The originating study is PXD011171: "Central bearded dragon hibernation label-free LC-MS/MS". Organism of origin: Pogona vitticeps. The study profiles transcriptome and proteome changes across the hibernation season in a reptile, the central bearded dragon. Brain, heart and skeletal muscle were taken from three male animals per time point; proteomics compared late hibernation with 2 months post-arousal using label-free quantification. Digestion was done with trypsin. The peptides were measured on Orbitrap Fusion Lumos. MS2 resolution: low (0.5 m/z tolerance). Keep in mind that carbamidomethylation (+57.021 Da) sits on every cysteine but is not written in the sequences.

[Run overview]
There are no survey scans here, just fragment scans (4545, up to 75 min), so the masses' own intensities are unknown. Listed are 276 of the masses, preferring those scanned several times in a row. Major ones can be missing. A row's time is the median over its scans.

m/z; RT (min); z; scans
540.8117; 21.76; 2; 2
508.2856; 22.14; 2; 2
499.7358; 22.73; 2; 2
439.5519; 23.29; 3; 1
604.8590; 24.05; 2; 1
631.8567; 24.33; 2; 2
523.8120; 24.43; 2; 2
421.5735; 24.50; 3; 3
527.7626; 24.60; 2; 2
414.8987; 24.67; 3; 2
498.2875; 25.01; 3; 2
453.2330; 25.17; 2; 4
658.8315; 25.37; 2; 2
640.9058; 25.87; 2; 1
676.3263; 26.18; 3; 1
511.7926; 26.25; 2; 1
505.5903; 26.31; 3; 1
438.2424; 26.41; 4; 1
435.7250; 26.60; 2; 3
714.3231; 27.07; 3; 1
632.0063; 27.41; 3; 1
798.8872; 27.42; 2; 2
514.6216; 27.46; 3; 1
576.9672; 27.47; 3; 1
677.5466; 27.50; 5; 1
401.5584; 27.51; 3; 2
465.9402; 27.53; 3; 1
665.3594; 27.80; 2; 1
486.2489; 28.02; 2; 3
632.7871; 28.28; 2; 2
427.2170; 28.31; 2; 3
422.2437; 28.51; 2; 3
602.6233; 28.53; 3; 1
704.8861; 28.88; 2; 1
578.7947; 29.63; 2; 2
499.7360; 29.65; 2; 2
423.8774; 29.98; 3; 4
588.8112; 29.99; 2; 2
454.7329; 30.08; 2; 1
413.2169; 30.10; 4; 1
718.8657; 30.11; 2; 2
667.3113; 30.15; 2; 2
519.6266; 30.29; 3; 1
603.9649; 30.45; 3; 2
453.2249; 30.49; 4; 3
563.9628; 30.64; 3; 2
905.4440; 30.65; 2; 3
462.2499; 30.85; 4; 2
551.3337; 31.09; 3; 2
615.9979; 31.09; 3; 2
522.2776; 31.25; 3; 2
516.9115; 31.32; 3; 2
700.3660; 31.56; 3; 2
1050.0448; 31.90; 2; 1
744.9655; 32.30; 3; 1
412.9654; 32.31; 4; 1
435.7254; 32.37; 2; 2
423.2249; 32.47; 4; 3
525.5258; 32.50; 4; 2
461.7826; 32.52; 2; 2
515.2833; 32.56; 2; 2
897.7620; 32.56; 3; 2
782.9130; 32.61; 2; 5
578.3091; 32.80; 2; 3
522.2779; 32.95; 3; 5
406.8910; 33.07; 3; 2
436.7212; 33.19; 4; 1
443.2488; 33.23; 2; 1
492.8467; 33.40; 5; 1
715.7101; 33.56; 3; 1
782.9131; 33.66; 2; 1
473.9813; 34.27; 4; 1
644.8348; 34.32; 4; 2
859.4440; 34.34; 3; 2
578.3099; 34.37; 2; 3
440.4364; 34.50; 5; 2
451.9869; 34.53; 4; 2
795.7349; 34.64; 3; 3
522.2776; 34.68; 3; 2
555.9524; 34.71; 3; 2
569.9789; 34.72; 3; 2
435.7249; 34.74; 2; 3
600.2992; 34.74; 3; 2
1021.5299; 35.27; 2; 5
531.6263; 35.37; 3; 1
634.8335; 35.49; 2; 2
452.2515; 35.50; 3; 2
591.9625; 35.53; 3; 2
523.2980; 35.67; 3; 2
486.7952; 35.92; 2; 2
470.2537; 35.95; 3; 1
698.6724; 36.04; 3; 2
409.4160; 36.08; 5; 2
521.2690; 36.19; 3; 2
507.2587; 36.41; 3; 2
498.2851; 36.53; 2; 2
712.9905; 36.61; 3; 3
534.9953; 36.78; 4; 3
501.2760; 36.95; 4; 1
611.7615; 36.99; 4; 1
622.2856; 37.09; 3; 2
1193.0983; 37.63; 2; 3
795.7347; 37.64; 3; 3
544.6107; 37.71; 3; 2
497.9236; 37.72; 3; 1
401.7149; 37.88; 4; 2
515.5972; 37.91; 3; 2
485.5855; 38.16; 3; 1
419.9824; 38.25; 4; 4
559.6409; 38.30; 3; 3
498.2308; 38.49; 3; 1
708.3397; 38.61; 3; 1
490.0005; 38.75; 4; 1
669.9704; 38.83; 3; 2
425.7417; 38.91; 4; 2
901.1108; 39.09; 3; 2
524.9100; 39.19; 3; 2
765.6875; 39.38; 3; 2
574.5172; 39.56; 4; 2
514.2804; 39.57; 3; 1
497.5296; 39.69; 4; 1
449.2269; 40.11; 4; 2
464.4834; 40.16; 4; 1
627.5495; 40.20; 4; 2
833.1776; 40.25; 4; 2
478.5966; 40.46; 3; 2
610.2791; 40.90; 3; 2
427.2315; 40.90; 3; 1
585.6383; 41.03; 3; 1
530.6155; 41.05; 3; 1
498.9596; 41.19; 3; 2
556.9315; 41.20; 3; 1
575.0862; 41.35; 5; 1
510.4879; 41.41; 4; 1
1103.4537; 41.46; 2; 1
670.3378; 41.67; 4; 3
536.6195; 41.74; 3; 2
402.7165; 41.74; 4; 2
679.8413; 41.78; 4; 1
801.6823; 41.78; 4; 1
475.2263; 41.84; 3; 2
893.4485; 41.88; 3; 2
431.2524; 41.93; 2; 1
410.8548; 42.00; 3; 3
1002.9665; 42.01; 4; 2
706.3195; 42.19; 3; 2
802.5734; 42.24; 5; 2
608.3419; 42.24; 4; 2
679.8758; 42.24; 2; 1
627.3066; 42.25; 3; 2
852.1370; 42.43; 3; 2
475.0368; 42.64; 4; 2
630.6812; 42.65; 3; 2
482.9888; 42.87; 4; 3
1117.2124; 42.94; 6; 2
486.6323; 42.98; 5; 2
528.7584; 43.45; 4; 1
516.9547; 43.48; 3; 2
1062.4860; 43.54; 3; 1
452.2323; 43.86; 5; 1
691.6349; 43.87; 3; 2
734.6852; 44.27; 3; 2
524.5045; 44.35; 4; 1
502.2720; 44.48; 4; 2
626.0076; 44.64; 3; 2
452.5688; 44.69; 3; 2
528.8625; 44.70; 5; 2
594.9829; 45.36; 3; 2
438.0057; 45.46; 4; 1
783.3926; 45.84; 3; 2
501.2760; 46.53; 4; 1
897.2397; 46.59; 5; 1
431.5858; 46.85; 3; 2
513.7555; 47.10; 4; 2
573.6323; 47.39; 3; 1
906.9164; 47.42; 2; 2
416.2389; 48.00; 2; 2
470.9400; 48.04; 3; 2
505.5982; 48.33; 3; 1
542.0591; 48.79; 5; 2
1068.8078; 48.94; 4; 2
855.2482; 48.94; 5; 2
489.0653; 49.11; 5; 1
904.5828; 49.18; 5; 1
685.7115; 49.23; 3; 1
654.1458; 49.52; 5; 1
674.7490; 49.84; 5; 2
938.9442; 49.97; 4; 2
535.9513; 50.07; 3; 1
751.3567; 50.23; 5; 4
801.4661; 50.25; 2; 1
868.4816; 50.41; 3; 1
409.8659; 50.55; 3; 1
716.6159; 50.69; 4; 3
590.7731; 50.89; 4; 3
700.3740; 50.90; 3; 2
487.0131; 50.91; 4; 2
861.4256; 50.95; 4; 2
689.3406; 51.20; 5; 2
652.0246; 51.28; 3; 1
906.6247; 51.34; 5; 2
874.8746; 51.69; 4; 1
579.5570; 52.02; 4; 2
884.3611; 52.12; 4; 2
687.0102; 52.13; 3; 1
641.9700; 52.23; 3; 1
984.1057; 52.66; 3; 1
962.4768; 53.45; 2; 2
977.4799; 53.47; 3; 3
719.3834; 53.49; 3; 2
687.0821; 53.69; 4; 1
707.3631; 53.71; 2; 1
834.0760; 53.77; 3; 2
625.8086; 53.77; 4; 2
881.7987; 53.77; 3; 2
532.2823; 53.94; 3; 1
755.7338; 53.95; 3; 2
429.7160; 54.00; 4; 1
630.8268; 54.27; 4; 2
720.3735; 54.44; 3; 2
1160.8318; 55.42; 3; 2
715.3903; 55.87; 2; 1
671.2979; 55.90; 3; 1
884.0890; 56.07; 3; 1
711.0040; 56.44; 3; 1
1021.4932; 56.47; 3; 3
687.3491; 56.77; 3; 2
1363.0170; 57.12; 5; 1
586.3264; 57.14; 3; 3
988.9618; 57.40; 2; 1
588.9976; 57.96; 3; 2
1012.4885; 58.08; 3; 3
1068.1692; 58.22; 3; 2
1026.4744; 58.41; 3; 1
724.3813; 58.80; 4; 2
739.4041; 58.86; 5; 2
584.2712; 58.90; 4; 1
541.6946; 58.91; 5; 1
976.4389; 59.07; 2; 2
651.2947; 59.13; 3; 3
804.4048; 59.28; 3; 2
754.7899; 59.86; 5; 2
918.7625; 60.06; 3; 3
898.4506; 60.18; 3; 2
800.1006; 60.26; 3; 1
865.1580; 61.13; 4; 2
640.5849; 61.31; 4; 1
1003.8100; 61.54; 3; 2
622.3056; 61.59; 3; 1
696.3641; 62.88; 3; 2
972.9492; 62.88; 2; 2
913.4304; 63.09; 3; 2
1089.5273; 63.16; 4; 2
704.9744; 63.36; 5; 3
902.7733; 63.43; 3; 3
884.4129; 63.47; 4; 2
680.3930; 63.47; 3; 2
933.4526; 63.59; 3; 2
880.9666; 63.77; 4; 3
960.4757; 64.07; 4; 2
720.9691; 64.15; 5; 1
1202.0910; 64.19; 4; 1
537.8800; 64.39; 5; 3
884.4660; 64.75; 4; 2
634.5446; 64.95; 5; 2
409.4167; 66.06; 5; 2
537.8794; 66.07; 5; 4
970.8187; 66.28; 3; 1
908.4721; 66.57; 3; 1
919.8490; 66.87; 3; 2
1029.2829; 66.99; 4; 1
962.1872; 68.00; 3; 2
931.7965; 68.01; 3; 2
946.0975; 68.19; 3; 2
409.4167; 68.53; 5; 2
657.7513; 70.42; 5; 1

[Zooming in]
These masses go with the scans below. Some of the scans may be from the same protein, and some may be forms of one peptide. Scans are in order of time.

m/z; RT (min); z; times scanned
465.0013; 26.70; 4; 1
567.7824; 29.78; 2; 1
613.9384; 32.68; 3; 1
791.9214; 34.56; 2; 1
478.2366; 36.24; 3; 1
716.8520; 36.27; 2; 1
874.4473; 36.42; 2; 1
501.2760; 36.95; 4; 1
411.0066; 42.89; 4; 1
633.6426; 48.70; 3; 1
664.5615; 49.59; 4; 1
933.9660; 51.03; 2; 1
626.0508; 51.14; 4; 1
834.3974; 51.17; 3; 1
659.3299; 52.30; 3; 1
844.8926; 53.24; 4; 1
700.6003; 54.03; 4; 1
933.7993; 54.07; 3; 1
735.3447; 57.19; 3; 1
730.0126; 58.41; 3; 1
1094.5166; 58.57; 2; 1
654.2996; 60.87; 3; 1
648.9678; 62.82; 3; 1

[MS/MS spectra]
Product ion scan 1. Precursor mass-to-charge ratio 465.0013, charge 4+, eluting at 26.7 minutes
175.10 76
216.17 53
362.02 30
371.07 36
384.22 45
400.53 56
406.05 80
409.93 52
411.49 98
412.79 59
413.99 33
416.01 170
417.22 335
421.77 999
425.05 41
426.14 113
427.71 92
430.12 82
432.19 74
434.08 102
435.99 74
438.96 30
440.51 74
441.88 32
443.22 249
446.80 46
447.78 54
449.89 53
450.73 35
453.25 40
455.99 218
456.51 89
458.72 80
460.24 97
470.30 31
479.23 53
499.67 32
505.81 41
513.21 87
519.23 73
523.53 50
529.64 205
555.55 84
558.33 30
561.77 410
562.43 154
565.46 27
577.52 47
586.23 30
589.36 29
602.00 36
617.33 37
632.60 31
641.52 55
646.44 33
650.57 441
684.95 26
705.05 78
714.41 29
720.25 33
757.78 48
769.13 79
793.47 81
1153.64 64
Labelled peaks: 617.33 is y6; 479.23 is y9^2+; 602.00 is y12^2+; 650.57 is y13^2+; 434.08 is y13^3+; 714.41 is y14^2+; 793.47 is y16^2+; 561.77 is y17^3+; 175.10 is b2; 430.12 is b5; 558.33 is b6; 529.64 is y16^3+ or y10^2+
Candidate: SSPASKPGSTPSRPSSAKK, 99%
Protein: Microtubule-associated protein RP/EB family member 2 (MAPRE2, A0A6J0TGE0)

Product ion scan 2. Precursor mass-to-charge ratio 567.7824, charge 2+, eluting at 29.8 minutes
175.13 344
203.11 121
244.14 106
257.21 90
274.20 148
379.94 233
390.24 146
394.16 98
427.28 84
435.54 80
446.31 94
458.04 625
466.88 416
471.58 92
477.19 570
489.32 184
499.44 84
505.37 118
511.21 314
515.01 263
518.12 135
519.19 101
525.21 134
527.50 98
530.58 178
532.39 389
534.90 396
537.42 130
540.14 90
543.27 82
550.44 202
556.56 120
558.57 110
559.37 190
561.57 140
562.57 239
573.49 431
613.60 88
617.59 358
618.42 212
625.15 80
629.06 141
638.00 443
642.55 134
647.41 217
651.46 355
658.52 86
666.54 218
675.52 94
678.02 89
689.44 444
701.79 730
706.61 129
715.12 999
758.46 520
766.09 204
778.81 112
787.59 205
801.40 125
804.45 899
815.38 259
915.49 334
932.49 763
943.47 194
Labelled peaks: 390.24 is y3; 489.32 is y4; 618.42 is y5; 689.44 is y6; 804.45 is y7; 932.49 is y8; 466.88 is y8^2+; 532.39 is y9^2+; 203.11 is b2; 446.31 is b4; 815.38 is b8-NH3; 943.47 is b9-NH3; 175.13 is y1 or a2
Candidate: AMQDAEVSKR, 99%
Protein: Stress-70 protein, mitochondrial (HSPA9, A0A6J0TP95)

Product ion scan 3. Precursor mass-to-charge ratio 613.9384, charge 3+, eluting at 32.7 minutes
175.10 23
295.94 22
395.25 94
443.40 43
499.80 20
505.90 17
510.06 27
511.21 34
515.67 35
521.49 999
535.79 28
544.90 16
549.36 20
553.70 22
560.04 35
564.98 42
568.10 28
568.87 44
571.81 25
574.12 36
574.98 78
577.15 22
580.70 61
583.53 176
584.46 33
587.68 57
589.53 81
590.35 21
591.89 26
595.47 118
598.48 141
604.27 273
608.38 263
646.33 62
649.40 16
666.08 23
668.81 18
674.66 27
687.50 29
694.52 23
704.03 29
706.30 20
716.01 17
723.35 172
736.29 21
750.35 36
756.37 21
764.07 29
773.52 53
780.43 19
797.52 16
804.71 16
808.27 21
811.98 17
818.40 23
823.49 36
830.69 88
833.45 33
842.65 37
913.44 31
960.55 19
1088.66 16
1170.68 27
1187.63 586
Labelled peaks: 175.10 is y1; 395.25 is y3; 646.33 is y12^2+; 521.49 is y14^3+; 549.36 is b4; 750.35 is b7; 913.44 is b8; 587.68 is b11^2+; 723.35 is b13^2+; 833.45 is b15^2+; 736.29 is y6-NH3; 1187.63 is y11-NH3; 830.69 is y15-NH3^2+
Candidate: YDNRSGGYSSSRDYGR, 99%
Protein: RNA-binding protein 3 (LOC110081131, A0A6J0TXJ0)

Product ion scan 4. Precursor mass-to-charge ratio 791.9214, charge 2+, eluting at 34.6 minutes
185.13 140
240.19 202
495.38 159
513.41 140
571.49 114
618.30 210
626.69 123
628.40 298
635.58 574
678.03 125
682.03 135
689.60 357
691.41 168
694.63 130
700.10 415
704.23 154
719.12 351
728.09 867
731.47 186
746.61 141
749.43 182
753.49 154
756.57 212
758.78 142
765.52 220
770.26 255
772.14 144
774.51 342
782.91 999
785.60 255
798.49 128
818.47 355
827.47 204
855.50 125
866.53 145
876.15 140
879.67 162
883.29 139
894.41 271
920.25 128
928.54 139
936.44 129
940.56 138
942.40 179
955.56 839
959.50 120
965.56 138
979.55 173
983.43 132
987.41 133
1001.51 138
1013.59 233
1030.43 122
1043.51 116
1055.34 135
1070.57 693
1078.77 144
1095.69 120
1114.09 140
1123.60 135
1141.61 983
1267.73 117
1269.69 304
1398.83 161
Labelled peaks: 618.30 is y5; 689.60 is y6; 818.47 is y7; 955.56 is y8; 1070.57 is y9; 1141.61 is y10; 571.49 is y10^2+; 1269.69 is y11; 635.58 is y11^2+; 1398.83 is y12; 700.10 is y12^2+; 756.57 is y13^2+; 185.13 is b2; 513.41 is b5; 628.40 is b6; 765.52 is b7; 894.41 is b8; 965.56 is b9; 719.12 is b13^2+; 1123.60 is y10-H2O; 495.38 is b5-H2O; 782.91 is parent-H2O^2+
Candidate: ALEKADHEALAMRK, 99%
Protein: Endoplasmic reticulum transmembrane protein (BCAP31, A0A6J0TJQ0)

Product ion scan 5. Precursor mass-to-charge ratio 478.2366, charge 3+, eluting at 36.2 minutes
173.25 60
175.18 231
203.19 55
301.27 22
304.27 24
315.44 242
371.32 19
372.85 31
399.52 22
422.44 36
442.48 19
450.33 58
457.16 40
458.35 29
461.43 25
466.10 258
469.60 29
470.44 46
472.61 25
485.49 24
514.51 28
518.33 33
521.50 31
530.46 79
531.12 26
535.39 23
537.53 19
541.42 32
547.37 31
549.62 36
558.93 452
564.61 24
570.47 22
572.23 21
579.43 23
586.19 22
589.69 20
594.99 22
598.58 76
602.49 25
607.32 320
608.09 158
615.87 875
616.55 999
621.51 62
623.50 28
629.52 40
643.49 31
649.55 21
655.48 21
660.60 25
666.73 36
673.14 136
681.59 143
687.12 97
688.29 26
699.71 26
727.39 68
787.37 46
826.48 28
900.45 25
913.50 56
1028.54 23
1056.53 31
Labelled peaks: 175.18 is y1; 629.52 is y5; 315.44 is y5^2+; 466.10 is y8^2+; 530.46 is y9^2+; 558.93 is y10^2+; 615.87 is y11^2+; 681.59 is y12^2+; 203.19 is b2
Candidate: AMNGESVDGRQIR, 99%
Protein: RNA-binding protein 3 (LOC110081131, A0A6J0TXJ0)

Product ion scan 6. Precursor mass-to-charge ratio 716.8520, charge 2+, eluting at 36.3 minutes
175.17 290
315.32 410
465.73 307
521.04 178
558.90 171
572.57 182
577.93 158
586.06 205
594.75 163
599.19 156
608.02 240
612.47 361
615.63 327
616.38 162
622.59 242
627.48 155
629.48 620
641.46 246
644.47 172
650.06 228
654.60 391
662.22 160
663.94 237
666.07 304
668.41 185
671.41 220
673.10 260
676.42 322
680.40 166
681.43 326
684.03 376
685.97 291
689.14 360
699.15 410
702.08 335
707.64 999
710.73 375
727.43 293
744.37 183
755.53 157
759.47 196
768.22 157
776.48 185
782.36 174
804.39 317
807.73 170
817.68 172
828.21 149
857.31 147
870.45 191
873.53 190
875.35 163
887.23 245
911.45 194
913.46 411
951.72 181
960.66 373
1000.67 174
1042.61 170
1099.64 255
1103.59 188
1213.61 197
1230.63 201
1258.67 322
The same neutral mass as scan 5, in a different charge state and at about the same time. The peaks in common include that scan's y5, y8^2+, y10^2+ and y12^2+.
Labelled peaks: 629.48 is y5; 744.37 is y6; 465.73 is y8^2+; 558.90 is y10^2+; 1230.63 is y11; 681.43 is y12^2+; 804.39 is b8; 1258.67 is b12; 727.43 is y6-NH3; 1042.61 is y9-NH3; 1099.64 is y10-NH3; 1213.61 is y11-NH3; 671.41 is b7-H2O; 175.17 is y1 or a2; 707.64 is parent-H2O^2+
Candidate: AMNGESVDGRQIR, 99%
Protein: RNA-binding protein 3 (LOC110081131, A0A6J0TXJ0)

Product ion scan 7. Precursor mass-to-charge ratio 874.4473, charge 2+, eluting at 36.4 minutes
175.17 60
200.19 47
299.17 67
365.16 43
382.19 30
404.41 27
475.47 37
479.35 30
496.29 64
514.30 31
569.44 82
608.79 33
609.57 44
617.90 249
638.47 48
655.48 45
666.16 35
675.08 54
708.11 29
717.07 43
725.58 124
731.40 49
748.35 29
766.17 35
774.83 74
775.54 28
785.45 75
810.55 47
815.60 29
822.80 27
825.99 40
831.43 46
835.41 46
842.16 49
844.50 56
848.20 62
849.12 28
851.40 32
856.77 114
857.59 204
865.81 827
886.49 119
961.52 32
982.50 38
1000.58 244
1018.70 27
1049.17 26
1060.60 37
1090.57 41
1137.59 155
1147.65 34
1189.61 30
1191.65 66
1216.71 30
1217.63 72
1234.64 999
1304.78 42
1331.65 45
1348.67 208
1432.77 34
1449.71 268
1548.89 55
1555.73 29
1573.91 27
Labelled peaks: 175.17 is y1; 404.41 is y3; 638.47 is y5; 785.45 is y6; 886.49 is y7; 1000.58 is y8; 1137.59 is y9; 569.44 is y9^2+; 1234.64 is y10; 617.90 is y10^2+; 1348.67 is y11; 1449.71 is y12; 725.58 is y12^2+; 1548.89 is y13; 810.55 is y14^2+; 200.19 is b2; 299.17 is b3; 514.30 is b5; 748.35 is b7; 1573.91 is b14; 982.50 is y8-H2O; 1216.71 is y10-H2O; 1217.63 is y10-NH3; 1331.65 is y11-NH3; 1432.77 is y12-NH3; 382.19 is b4-H2O; 496.29 is b5-H2O; 731.40 is b7-NH3; 844.50 is b8-H2O; 1555.73 is b14-H2O; 865.81 is parent-H2O^2+
Candidate: QAVTNPHNTFYATKR, 99%
Protein: Stress-70 protein, mitochondrial (HSPA9, A0A6J0TP95)

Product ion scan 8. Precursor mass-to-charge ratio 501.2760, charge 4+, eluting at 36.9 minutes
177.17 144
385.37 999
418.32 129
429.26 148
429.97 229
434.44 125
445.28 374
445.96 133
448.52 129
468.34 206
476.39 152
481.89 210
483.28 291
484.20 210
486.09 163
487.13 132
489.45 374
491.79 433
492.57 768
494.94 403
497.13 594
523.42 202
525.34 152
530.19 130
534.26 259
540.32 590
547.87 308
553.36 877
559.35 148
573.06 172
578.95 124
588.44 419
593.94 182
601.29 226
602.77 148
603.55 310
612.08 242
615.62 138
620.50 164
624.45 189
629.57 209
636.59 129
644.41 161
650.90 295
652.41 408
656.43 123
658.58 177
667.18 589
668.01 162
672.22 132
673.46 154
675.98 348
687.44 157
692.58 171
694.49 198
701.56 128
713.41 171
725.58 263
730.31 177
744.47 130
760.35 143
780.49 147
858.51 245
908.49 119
Labelled peaks: 385.37 is y3; 601.29 is y5; 730.31 is y6; 858.51 is y7; 429.97 is y7^2+; 547.87 is y9^2+; 612.08 is y10^2+; 675.98 is y11^2+; 725.58 is y12^2+; 553.36 is b5; 652.41 is b6; 780.49 is b7; 908.49 is b8; 523.42 is b9^2+; 573.06 is b10^2+; 701.56 is b12^2+; 483.28 is y4-NH3; 713.41 is y6-NH3; 540.32 is y14^3+ or b14^3+; 497.13 is parent-H2O^4+
Candidate: VREPAVQQHVKETDPIR, 99%
Protein: Hydroxyacylglutathione hydrolase, mitochondrial (HAGH, A0A6J0UNH7)

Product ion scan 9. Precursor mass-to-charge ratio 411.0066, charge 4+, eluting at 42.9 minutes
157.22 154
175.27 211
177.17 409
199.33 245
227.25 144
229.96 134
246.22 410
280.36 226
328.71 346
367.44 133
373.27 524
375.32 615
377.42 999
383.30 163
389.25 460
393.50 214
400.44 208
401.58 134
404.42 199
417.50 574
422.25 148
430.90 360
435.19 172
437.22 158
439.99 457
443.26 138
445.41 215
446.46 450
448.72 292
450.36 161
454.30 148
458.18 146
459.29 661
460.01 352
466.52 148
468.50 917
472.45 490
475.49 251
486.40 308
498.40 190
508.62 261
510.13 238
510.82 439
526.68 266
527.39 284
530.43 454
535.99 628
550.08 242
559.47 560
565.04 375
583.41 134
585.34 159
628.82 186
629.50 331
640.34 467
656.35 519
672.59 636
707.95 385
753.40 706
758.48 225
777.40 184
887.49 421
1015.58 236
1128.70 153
Labelled peaks: none
Candidate: no reliable match

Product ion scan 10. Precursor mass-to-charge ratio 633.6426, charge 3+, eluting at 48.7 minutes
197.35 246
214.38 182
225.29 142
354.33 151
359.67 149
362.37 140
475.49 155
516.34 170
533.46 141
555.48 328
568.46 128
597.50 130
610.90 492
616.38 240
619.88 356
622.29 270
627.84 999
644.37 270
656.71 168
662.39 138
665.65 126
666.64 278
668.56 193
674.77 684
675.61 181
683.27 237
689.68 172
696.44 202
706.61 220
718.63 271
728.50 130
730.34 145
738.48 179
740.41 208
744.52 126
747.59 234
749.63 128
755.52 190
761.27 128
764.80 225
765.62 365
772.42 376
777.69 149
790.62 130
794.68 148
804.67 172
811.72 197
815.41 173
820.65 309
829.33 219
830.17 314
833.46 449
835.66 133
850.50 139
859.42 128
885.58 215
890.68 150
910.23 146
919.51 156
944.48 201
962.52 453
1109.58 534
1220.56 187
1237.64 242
Labelled peaks: 362.37 is y3; 833.46 is y7; 962.52 is y8; 1109.58 is y9; 555.48 is y9^2+; 1237.64 is y10; 683.27 is y11^2+; 764.80 is y12^2+; 829.33 is y13^2+; 662.39 is b5; 815.41 is y7-H2O; 944.48 is y8-H2O; 1220.56 is y10-NH3; 516.34 is b4-H2O; 644.37 is b5-H2O; 772.42 is b6-H2O; 627.84 is parent-H2O^3+
Candidate: QLEYQQFEDDKLSQK, 99%
Protein: Band 4.1-like protein 3 isoform X1 (EPB41L3, A0A6J0TT08)

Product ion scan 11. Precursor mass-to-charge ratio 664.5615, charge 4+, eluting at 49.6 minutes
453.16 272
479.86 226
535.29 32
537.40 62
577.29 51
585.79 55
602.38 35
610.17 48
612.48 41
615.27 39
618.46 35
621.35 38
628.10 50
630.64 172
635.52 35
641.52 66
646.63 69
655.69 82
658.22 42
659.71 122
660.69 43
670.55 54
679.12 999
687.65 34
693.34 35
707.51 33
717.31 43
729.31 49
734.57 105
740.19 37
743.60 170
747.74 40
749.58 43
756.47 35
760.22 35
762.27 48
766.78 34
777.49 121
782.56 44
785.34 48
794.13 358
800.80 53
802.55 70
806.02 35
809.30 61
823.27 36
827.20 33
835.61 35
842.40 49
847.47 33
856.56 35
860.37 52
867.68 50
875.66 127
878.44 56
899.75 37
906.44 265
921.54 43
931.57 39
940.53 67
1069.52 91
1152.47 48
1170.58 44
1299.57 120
Labelled peaks: 479.86 is y8^2+; 630.64 is y11^2+; 679.12 is y12^2+; 453.16 is y12^3+; 743.60 is y13^2+; 794.13 is y14^2+; 875.66 is y15^2+; 777.49 is b6; 906.44 is b7; 1069.52 is b8; 1170.58 is b9; 1299.57 is b10; 734.57 is y13-H2O^2+
Candidate: MVRDFQEYTEPGEDFPASPQRR, 90%
Protein: Dynein light intermediate chain (DYNC1LI1, A0A6J0UAB3)

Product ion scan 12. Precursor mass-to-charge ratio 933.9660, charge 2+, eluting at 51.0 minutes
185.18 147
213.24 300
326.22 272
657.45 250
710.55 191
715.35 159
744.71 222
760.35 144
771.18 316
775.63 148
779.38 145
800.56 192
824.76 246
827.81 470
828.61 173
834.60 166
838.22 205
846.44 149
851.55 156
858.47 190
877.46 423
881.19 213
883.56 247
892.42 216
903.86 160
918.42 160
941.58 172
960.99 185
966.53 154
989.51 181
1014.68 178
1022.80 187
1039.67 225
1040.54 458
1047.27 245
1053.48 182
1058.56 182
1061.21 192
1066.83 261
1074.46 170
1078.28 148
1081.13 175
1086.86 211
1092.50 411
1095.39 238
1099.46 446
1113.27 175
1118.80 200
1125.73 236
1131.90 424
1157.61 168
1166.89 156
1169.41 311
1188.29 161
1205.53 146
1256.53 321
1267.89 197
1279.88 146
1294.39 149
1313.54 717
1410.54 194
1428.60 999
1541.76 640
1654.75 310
Labelled peaks: 877.46 is y7; 1040.54 is y8; 1169.41 is y9; 1256.53 is y10; 1313.54 is y11; 657.45 is y11^2+; 1428.60 is y12; 1541.76 is y13; 771.18 is y13^2+; 1654.75 is y14; 827.81 is y14^2+; 213.24 is b2; 326.22 is b3; 1410.54 is y12-H2O; 185.18 is a2
Candidate: VILLDGSEYGCEVEKR, 99%
Protein: Band 4.1-like protein 3 isoform X1 (EPB41L3, A0A6J0TT08)

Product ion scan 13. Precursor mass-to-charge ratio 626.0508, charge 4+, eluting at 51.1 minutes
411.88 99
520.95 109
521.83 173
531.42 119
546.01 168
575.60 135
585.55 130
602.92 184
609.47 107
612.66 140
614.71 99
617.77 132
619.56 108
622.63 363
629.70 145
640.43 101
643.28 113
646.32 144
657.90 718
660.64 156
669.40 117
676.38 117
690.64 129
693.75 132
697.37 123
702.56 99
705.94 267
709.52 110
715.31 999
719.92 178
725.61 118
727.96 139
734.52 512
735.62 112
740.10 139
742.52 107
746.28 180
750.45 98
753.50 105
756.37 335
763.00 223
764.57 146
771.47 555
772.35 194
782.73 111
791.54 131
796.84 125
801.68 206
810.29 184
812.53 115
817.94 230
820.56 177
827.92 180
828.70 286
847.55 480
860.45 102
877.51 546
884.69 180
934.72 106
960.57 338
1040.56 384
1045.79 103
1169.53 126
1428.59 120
Compared with scan 12, the neutral mass is about 634.26 Da heavier. Recurring here: that scan's y7, y8, y9, y12, y13^2+ and y14^2+. Shifted by that mass: that scan's b2 to 847.55 (b7 here), b3 to 960.57 (b8 here).
Labelled peaks: 531.42 is y4; 820.56 is y6; 877.51 is y7; 1040.56 is y8; 520.95 is y8^2+; 1169.53 is y9; 585.55 is y9^2+; 1428.59 is y12; 771.47 is y13^2+; 827.92 is y14^2+; 884.69 is y15^2+; 734.52 is b6; 847.55 is b7; 960.57 is b8; 860.45 is y7-NH3; 735.62 is b6 isotope
Candidate: SMQCKVILLDGSEYGCEVEKR, 99%
Protein: Band 4.1-like protein 3 isoform X1 (EPB41L3, A0A6J0TT08)

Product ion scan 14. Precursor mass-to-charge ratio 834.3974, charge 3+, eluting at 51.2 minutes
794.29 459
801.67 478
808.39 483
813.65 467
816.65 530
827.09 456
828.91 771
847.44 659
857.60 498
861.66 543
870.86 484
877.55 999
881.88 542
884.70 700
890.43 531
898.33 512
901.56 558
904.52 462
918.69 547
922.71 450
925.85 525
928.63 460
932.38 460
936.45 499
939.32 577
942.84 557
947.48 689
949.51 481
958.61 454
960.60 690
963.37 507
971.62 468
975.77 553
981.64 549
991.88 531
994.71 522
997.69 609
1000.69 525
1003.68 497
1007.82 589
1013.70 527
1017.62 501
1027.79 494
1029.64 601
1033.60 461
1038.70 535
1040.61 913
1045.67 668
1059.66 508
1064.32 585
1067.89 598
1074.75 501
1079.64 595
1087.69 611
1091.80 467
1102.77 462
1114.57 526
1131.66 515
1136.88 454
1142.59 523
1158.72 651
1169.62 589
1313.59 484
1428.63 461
The same neutral mass as scan 13, at another charge and at about the same time. The peaks in common include that scan's b7, b8, y7, y8, y9, y12 and y15^2+.
Labelled peaks: 877.55 is y7; 1040.61 is y8; 1169.62 is y9; 1313.59 is y11; 1428.63 is y12; 884.70 is y15^2+; 847.44 is b7; 960.60 is b8
Candidate: SMQCKVILLDGSEYGCEVEKR, 90%
Protein: Band 4.1-like protein 3 isoform X1 (EPB41L3, A0A6J0TT08)

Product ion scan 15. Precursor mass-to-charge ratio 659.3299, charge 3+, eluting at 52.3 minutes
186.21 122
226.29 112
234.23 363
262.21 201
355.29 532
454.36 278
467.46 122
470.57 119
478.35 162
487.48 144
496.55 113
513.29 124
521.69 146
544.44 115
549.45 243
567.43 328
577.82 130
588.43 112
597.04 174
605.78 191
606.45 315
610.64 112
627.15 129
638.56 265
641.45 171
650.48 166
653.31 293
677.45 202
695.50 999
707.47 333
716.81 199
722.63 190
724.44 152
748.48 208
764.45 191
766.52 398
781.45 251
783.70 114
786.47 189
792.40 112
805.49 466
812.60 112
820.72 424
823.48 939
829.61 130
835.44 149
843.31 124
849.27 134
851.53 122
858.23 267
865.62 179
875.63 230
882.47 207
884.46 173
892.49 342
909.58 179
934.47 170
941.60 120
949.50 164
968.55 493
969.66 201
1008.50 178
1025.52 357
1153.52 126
Labelled peaks: 355.29 is y3; 454.36 is y4; 567.43 is y5; 638.56 is y6; 695.50 is y7; 766.52 is y8; 823.48 is y9; 716.81 is y15^2+; 829.61 is y17^2+; 858.23 is y18^2+; 262.21 is b2; 544.44 is b5; 748.48 is b7; 805.49 is b8; 968.55 is b9; 1025.52 is b10; 513.29 is b10^2+; 641.45 is b13^2+; 549.45 is y5-H2O; 677.45 is y7-H2O; 597.04 is b12-H2O^2+; 234.23 is a2; 969.66 is b9 isotope
Candidate: NFGPKGFGYGQGAGALVHAQ, 99%
Protein: Cysteine and glycine-rich protein 2 (CSRP2, A0A6J0UGQ3)

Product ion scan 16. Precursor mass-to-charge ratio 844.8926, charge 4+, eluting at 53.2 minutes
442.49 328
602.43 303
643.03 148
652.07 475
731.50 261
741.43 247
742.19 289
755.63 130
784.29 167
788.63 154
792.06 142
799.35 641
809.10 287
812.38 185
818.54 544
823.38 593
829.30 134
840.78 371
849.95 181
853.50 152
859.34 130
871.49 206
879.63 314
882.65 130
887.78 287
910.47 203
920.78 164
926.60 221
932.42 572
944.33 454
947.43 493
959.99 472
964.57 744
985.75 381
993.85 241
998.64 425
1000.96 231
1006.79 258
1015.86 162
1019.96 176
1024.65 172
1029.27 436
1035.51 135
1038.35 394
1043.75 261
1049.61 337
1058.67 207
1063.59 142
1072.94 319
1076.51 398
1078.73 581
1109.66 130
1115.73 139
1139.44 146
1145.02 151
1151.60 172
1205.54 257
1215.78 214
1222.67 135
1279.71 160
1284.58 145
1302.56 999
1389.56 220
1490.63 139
Labelled peaks: 442.49 is y4; 602.43 is y5; 731.50 is y6; 818.54 is y7; 947.43 is y8; 1076.51 is y9; 1205.54 is y10; 1302.56 is y11; 652.07 is y11^2+; 1389.56 is y12; 1490.63 is y13; 1049.61 is y18^2+; 788.63 is b7; 1109.66 is b10; 1222.67 is b11; 1279.71 is b12; 741.43 is b14^2+; 823.38 is b15^2+; 879.63 is b16^2+; 944.33 is b17^2+; 1038.35 is b19^2+; 1215.78 is b22^2+; 1284.58 is y11-H2O; 985.75 is b18-H2O^2+; 1029.27 is b19-H2O^2+; 840.78 is parent-H2O^4+
Candidate: RKISSESFSSLGSDYLETSPEEESECPVAR, 99%
Protein: guanylate cyclase (GUCY1A2, A0ABM5FWG8)

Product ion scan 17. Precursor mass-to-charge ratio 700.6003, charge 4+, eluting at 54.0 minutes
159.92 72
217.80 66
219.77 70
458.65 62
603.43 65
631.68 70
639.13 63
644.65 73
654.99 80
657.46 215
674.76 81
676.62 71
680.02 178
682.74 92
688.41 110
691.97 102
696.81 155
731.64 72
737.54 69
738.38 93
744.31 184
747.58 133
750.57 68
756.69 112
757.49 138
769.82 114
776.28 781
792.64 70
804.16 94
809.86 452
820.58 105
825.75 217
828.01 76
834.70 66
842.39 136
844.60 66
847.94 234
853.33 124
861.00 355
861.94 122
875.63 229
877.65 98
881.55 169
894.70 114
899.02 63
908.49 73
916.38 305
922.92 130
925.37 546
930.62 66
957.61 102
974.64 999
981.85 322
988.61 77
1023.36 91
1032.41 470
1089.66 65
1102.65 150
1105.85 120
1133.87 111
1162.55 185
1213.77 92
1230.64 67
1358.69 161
Labelled peaks: 776.28 is y6; 877.65 is y7; 974.64 is y8; 1102.65 is y9; 1230.64 is y10; 1358.69 is y12; 680.02 is y12^2+; 744.31 is y13^2+; 825.75 is y14^2+; 861.00 is y15^2+; 925.37 is y16^2+; 981.85 is y17^2+; 654.99 is y17^3+; 1032.41 is y18^2+; 688.41 is y18^3+; 1105.85 is y19^2+; 756.69 is y20^3+; 1162.55 is y21^2+; 657.46 is b13^2+; 957.61 is y8-NH3
Candidate: SATDTGGFTIQAYKGAQKPTPMELMR, 99%
Protein: Putative monooxygenase p33MONOX (KIAA1191, A0A6J0TEH3)

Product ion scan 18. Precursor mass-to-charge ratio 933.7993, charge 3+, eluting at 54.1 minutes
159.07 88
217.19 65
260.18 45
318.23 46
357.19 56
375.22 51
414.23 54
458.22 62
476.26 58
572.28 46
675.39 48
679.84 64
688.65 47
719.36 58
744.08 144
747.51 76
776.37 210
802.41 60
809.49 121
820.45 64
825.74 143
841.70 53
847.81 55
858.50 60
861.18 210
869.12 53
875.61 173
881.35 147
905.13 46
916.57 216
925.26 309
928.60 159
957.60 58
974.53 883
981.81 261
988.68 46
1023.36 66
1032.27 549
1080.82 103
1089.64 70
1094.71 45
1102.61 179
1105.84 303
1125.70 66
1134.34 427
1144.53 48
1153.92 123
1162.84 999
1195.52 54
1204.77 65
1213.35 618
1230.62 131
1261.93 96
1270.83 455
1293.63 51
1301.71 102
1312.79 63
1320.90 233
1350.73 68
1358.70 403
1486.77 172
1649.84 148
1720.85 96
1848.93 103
Same neutral mass as scan 17, in a different charge state and at about the same time. The peaks in common include scan 17's y14^2+, y15^2+, y16^2+, y17^2+, y18^2+, y18^3+, y19^2+ and y21^2+.
Labelled peaks: 776.37 is y6; 974.53 is y8; 1102.61 is y9; 1230.62 is y10; 1301.71 is y11; 1358.70 is y12; 679.84 is y12^2+; 1486.77 is y13; 744.08 is y13^2+; 1649.84 is y14; 825.74 is y14^2+; 1720.85 is y15; 861.18 is y15^2+; 1848.93 is y16; 925.26 is y16^2+; 981.81 is y17^2+; 1032.27 is y18^2+; 688.65 is y18^3+; 1105.84 is y19^2+; 1134.34 is y20^2+; 1162.84 is y21^2+; 1213.35 is y22^2+; 809.49 is y22^3+; 1270.83 is y23^2+; 1320.90 is y24^2+; 881.35 is y24^3+; 159.07 is b2; 260.18 is b3; 375.22 is b4; 476.26 is b5; 357.19 is b4-H2O; 458.22 is b5-H2O; 572.28 is b7-H2O; 719.36 is b8-H2O; 820.45 is b9-H2O; 1153.92 is y21-H2O^2+ or y21-NH3^2+; 1261.93 is y23-H2O^2+ or y23-NH3^2+
Candidate: SATDTGGFTIQAYKGAQKPTPMELMR, 99%
Protein: Putative monooxygenase p33MONOX (KIAA1191, A0A6J0TEH3)

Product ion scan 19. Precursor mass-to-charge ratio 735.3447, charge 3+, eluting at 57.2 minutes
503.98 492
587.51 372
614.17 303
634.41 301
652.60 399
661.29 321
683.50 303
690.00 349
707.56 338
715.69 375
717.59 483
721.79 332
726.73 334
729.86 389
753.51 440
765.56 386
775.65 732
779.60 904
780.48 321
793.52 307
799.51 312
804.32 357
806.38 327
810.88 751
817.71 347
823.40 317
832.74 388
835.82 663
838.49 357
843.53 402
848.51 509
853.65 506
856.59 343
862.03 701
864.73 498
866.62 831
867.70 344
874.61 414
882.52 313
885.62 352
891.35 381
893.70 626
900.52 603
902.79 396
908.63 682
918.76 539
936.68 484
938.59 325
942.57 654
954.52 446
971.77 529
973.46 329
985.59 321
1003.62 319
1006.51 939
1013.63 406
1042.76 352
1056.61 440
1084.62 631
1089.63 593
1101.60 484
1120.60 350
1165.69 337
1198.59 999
Labelled peaks: 1006.51 is y9; 1120.60 is y10; 765.56 is b7; 866.62 is b8; 1013.63 is b9; 1084.62 is b10; 1198.59 is b11; 867.70 is b8 isotope
Candidate: SRGFGFITFANPENASDAM[Oxidation]R, 90%
Protein: RNA-binding protein 3 (LOC110081131, A0A6J0TXJ0)

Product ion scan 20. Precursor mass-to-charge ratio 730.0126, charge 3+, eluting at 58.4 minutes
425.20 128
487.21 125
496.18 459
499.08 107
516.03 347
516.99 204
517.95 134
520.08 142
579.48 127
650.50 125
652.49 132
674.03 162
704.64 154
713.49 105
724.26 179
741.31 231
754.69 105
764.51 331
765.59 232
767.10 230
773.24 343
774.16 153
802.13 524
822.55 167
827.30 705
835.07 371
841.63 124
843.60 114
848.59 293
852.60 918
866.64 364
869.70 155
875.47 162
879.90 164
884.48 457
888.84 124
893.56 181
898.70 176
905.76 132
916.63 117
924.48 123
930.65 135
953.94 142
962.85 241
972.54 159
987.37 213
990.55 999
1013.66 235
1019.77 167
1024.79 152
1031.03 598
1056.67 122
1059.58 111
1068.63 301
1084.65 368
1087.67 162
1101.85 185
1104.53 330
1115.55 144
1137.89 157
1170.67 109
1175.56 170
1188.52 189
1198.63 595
Against scan 19, the neutral mass is about 16.00 Da lighter. The peaks in common include that scan's b8, b9, b10 and b11. Shifted by that mass: that scan's y9 to 990.55, y10 to 1104.53.
Labelled peaks: 650.50 is y6; 764.51 is y7; 893.56 is y8; 990.55 is y9; 1104.53 is y10; 1175.56 is y11; 652.49 is b6; 866.64 is b8; 1013.66 is b9; 1084.65 is b10; 1198.63 is b11; 875.47 is y8-H2O; 972.54 is y9-H2O; 848.59 is b8-H2O; 579.48 is y5 or y11-H2O^2+; 724.26 is parent-H2O^3+
Candidate: SRGFGFITFANPENASDAMR, 99%
Protein: RNA-binding protein 3 (LOC110081131, A0A6J0TXJ0)

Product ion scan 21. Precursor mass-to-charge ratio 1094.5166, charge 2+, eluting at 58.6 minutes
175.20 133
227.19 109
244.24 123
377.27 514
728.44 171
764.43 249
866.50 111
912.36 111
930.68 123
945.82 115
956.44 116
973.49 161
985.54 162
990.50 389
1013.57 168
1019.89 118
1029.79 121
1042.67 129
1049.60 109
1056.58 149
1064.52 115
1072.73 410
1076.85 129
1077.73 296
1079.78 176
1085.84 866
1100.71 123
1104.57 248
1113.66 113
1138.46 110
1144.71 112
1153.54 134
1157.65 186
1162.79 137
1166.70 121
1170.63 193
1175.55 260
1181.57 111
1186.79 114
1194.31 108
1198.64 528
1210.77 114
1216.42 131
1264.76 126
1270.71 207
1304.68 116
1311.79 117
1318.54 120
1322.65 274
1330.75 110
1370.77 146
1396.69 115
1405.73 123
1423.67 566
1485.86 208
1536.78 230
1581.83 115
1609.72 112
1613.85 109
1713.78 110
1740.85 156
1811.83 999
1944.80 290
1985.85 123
The same neutral mass as scan 20, in a different charge state and at about the same time. Recurring here: scan 20's b8, b9, b11, y7, y9, y10 and y11.
Labelled peaks: 175.20 is y1; 377.27 is y3; 764.43 is y7; 990.50 is y9; 1104.57 is y10; 1175.55 is y11; 1322.65 is y12; 1423.67 is y13; 1536.78 is y14; 1740.85 is y16; 1944.80 is y18; 244.24 is b2; 866.50 is b8; 1013.57 is b9; 1198.64 is b11; 1609.72 is b15; 1811.83 is b17; 1304.68 is y12-H2O; 1405.73 is y13-H2O; 227.19 is b2-NH3; 1181.57 is b11-NH3; 985.54 is a9; 1056.58 is a10; 1170.63 is a11; 1581.83 is a15; 1085.84 is parent-H2O^2+
Candidate: SRGFGFITFANPENASDAMR, 99%
Protein: RNA-binding protein 3 (LOC110081131, A0A6J0TXJ0)

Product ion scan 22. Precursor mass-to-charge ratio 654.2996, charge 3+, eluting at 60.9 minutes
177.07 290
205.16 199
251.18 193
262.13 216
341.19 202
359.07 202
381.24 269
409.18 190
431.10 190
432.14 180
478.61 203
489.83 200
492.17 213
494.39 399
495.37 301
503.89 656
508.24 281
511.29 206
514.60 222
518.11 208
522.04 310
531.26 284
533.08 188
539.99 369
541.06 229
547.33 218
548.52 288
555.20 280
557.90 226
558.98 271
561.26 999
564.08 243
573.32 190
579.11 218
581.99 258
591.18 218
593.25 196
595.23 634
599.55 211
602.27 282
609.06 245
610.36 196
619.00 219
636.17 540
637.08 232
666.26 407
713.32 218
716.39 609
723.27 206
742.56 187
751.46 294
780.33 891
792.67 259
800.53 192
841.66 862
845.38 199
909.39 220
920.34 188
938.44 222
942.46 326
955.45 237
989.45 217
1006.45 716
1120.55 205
Relative to scan 19, the neutral mass is about 243.14 Da lighter. The peaks in common include that scan's y9 and y10. Shifted by that mass: that scan's b11 to 955.45 (b9 here).
Labelled peaks: 508.24 is y4; 595.23 is y5; 666.26 is y6; 780.33 is y7; 909.39 is y8; 1006.45 is y9; 503.89 is y9^2+; 1120.55 is y10; 205.16 is b2; 262.13 is b3; 409.18 is b4; 955.45 is b9; 989.45 is y9-NH3; 177.07 is a2
Candidate: GFGFITFANPENASDAM[Oxidation]R, 99%
Protein: RNA-binding protein 3 (LOC110081131, A0A6J0TXJ0)

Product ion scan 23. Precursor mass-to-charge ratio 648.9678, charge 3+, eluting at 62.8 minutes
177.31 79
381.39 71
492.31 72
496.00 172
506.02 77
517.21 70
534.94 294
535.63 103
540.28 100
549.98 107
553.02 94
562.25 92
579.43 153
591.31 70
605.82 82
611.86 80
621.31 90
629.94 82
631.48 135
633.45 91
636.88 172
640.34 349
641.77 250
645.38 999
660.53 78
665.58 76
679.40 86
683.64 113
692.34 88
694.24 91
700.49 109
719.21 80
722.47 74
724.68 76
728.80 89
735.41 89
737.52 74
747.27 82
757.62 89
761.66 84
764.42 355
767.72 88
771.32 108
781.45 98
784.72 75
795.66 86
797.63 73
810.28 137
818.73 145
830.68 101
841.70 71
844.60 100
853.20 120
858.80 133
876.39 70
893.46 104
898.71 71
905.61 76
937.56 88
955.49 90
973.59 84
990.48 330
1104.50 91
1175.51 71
Relative to scan 22, the neutral mass is about 16.00 Da lighter. Recurring here: that scan's b9. Shifted by that mass: scan 22's y4 to 492.31, y5 to 579.43, y7 to 764.42, y8 to 893.46, y9 to 990.48.
Labelled peaks: 492.31 is y4; 579.43 is y5; 764.42 is y7; 893.46 is y8; 990.48 is y9; 496.00 is y9^2+; 1104.50 is y10; 553.02 is y10^2+; 1175.51 is y11; 841.70 is b8; 955.49 is b9; 591.31 is b11^2+; 562.25 is y5-NH3; 876.39 is y8-NH3; 937.56 is b9-H2O; 177.31 is a2
Candidate: GFGFITFANPENASDAMR, 90%
Protein: RNA-binding protein 3 (LOC110081131, A0A6J0TXJ0)

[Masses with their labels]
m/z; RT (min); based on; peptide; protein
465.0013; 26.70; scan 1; SSPASKPGSTPSRPSSAKK; MAPRE2
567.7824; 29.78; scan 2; AMQDAEVSKR; HSPA9
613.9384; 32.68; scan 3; YDNRSGGYSSSRDYGR; RNA-binding protein 3 (A0A6J0TXJ0)
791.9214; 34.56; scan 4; ALEKADHEALAMRK; BCAP31
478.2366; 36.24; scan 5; AMNGESVDGRQIR; RNA-binding protein 3 (A0A6J0TXJ0)
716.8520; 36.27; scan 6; AMNGESVDGRQIR; RNA-binding protein 3 (A0A6J0TXJ0)
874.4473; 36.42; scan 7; QAVTNPHNTFYATKR; HSPA9
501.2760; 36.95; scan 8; VREPAVQQHVKETDPIR; HAGH
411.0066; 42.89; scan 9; unknown; -
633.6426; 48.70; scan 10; QLEYQQFEDDKLSQK; EPB41L3
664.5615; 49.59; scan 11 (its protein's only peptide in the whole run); MVRDFQEYTEPGEDFPASPQRR; DYNC1LI1 (rests on one peptide)
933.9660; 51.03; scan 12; VILLDGSEYGCEVEKR; EPB41L3
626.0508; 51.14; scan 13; SMQCKVILLDGSEYGCEVEKR; EPB41L3
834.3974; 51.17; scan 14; SMQCKVILLDGSEYGCEVEKR; EPB41L3
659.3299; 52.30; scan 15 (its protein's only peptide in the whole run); NFGPKGFGYGQGAGALVHAQ; CSRP2 (rests on one peptide)
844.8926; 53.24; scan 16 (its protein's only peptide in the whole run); RKISSESFSSLGSDYLETSPEEESECPVAR; GUCY1A2 (rests on one peptide)
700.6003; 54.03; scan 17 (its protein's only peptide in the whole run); SATDTGGFTIQAYKGAQKPTPMELMR; Putative monooxygenase p33MONOX (A0A6J0TEH3) (rests on one peptide)
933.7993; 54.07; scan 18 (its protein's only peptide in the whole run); SATDTGGFTIQAYKGAQKPTPMELMR; Putative monooxygenase p33MONOX (A0A6J0TEH3) (rests on one peptide)
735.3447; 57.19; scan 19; SRGFGFITFANPENASDAM[Oxidation]R; RNA-binding protein 3 (A0A6J0TXJ0)
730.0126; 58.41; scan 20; SRGFGFITFANPENASDAMR; RNA-binding protein 3 (A0A6J0TXJ0)
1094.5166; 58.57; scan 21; SRGFGFITFANPENASDAMR; RNA-binding protein 3 (A0A6J0TXJ0)
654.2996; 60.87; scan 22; GFGFITFANPENASDAM[Oxidation]R; RNA-binding protein 3 (A0A6J0TXJ0)
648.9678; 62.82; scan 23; GFGFITFANPENASDAMR; RNA-binding protein 3 (A0A6J0TXJ0)

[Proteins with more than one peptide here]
- Scans 2 and 7: 2 peptides of Stress-70 protein, mitochondrial (HSPA9, A0A6J0TP95). These scans cover residues 102-116 and 363-372 of its 670 residues.
- Scans 3, 5, 6, 19, 20, 21, 22 and 23: 4 peptides of RNA-binding protein 3 (LOC110081131, A0A6J0TXJ0). These scans cover residues 46-78 and 116-131 of its 152 residues.
- Scans 10, 12, 13 and 14: 3 peptides of Band 4.1-like protein 3 isoform X1 (EPB41L3, A0A6J0TT08). These scans cover residues 80-94 and 113-133 of its 1405 residues.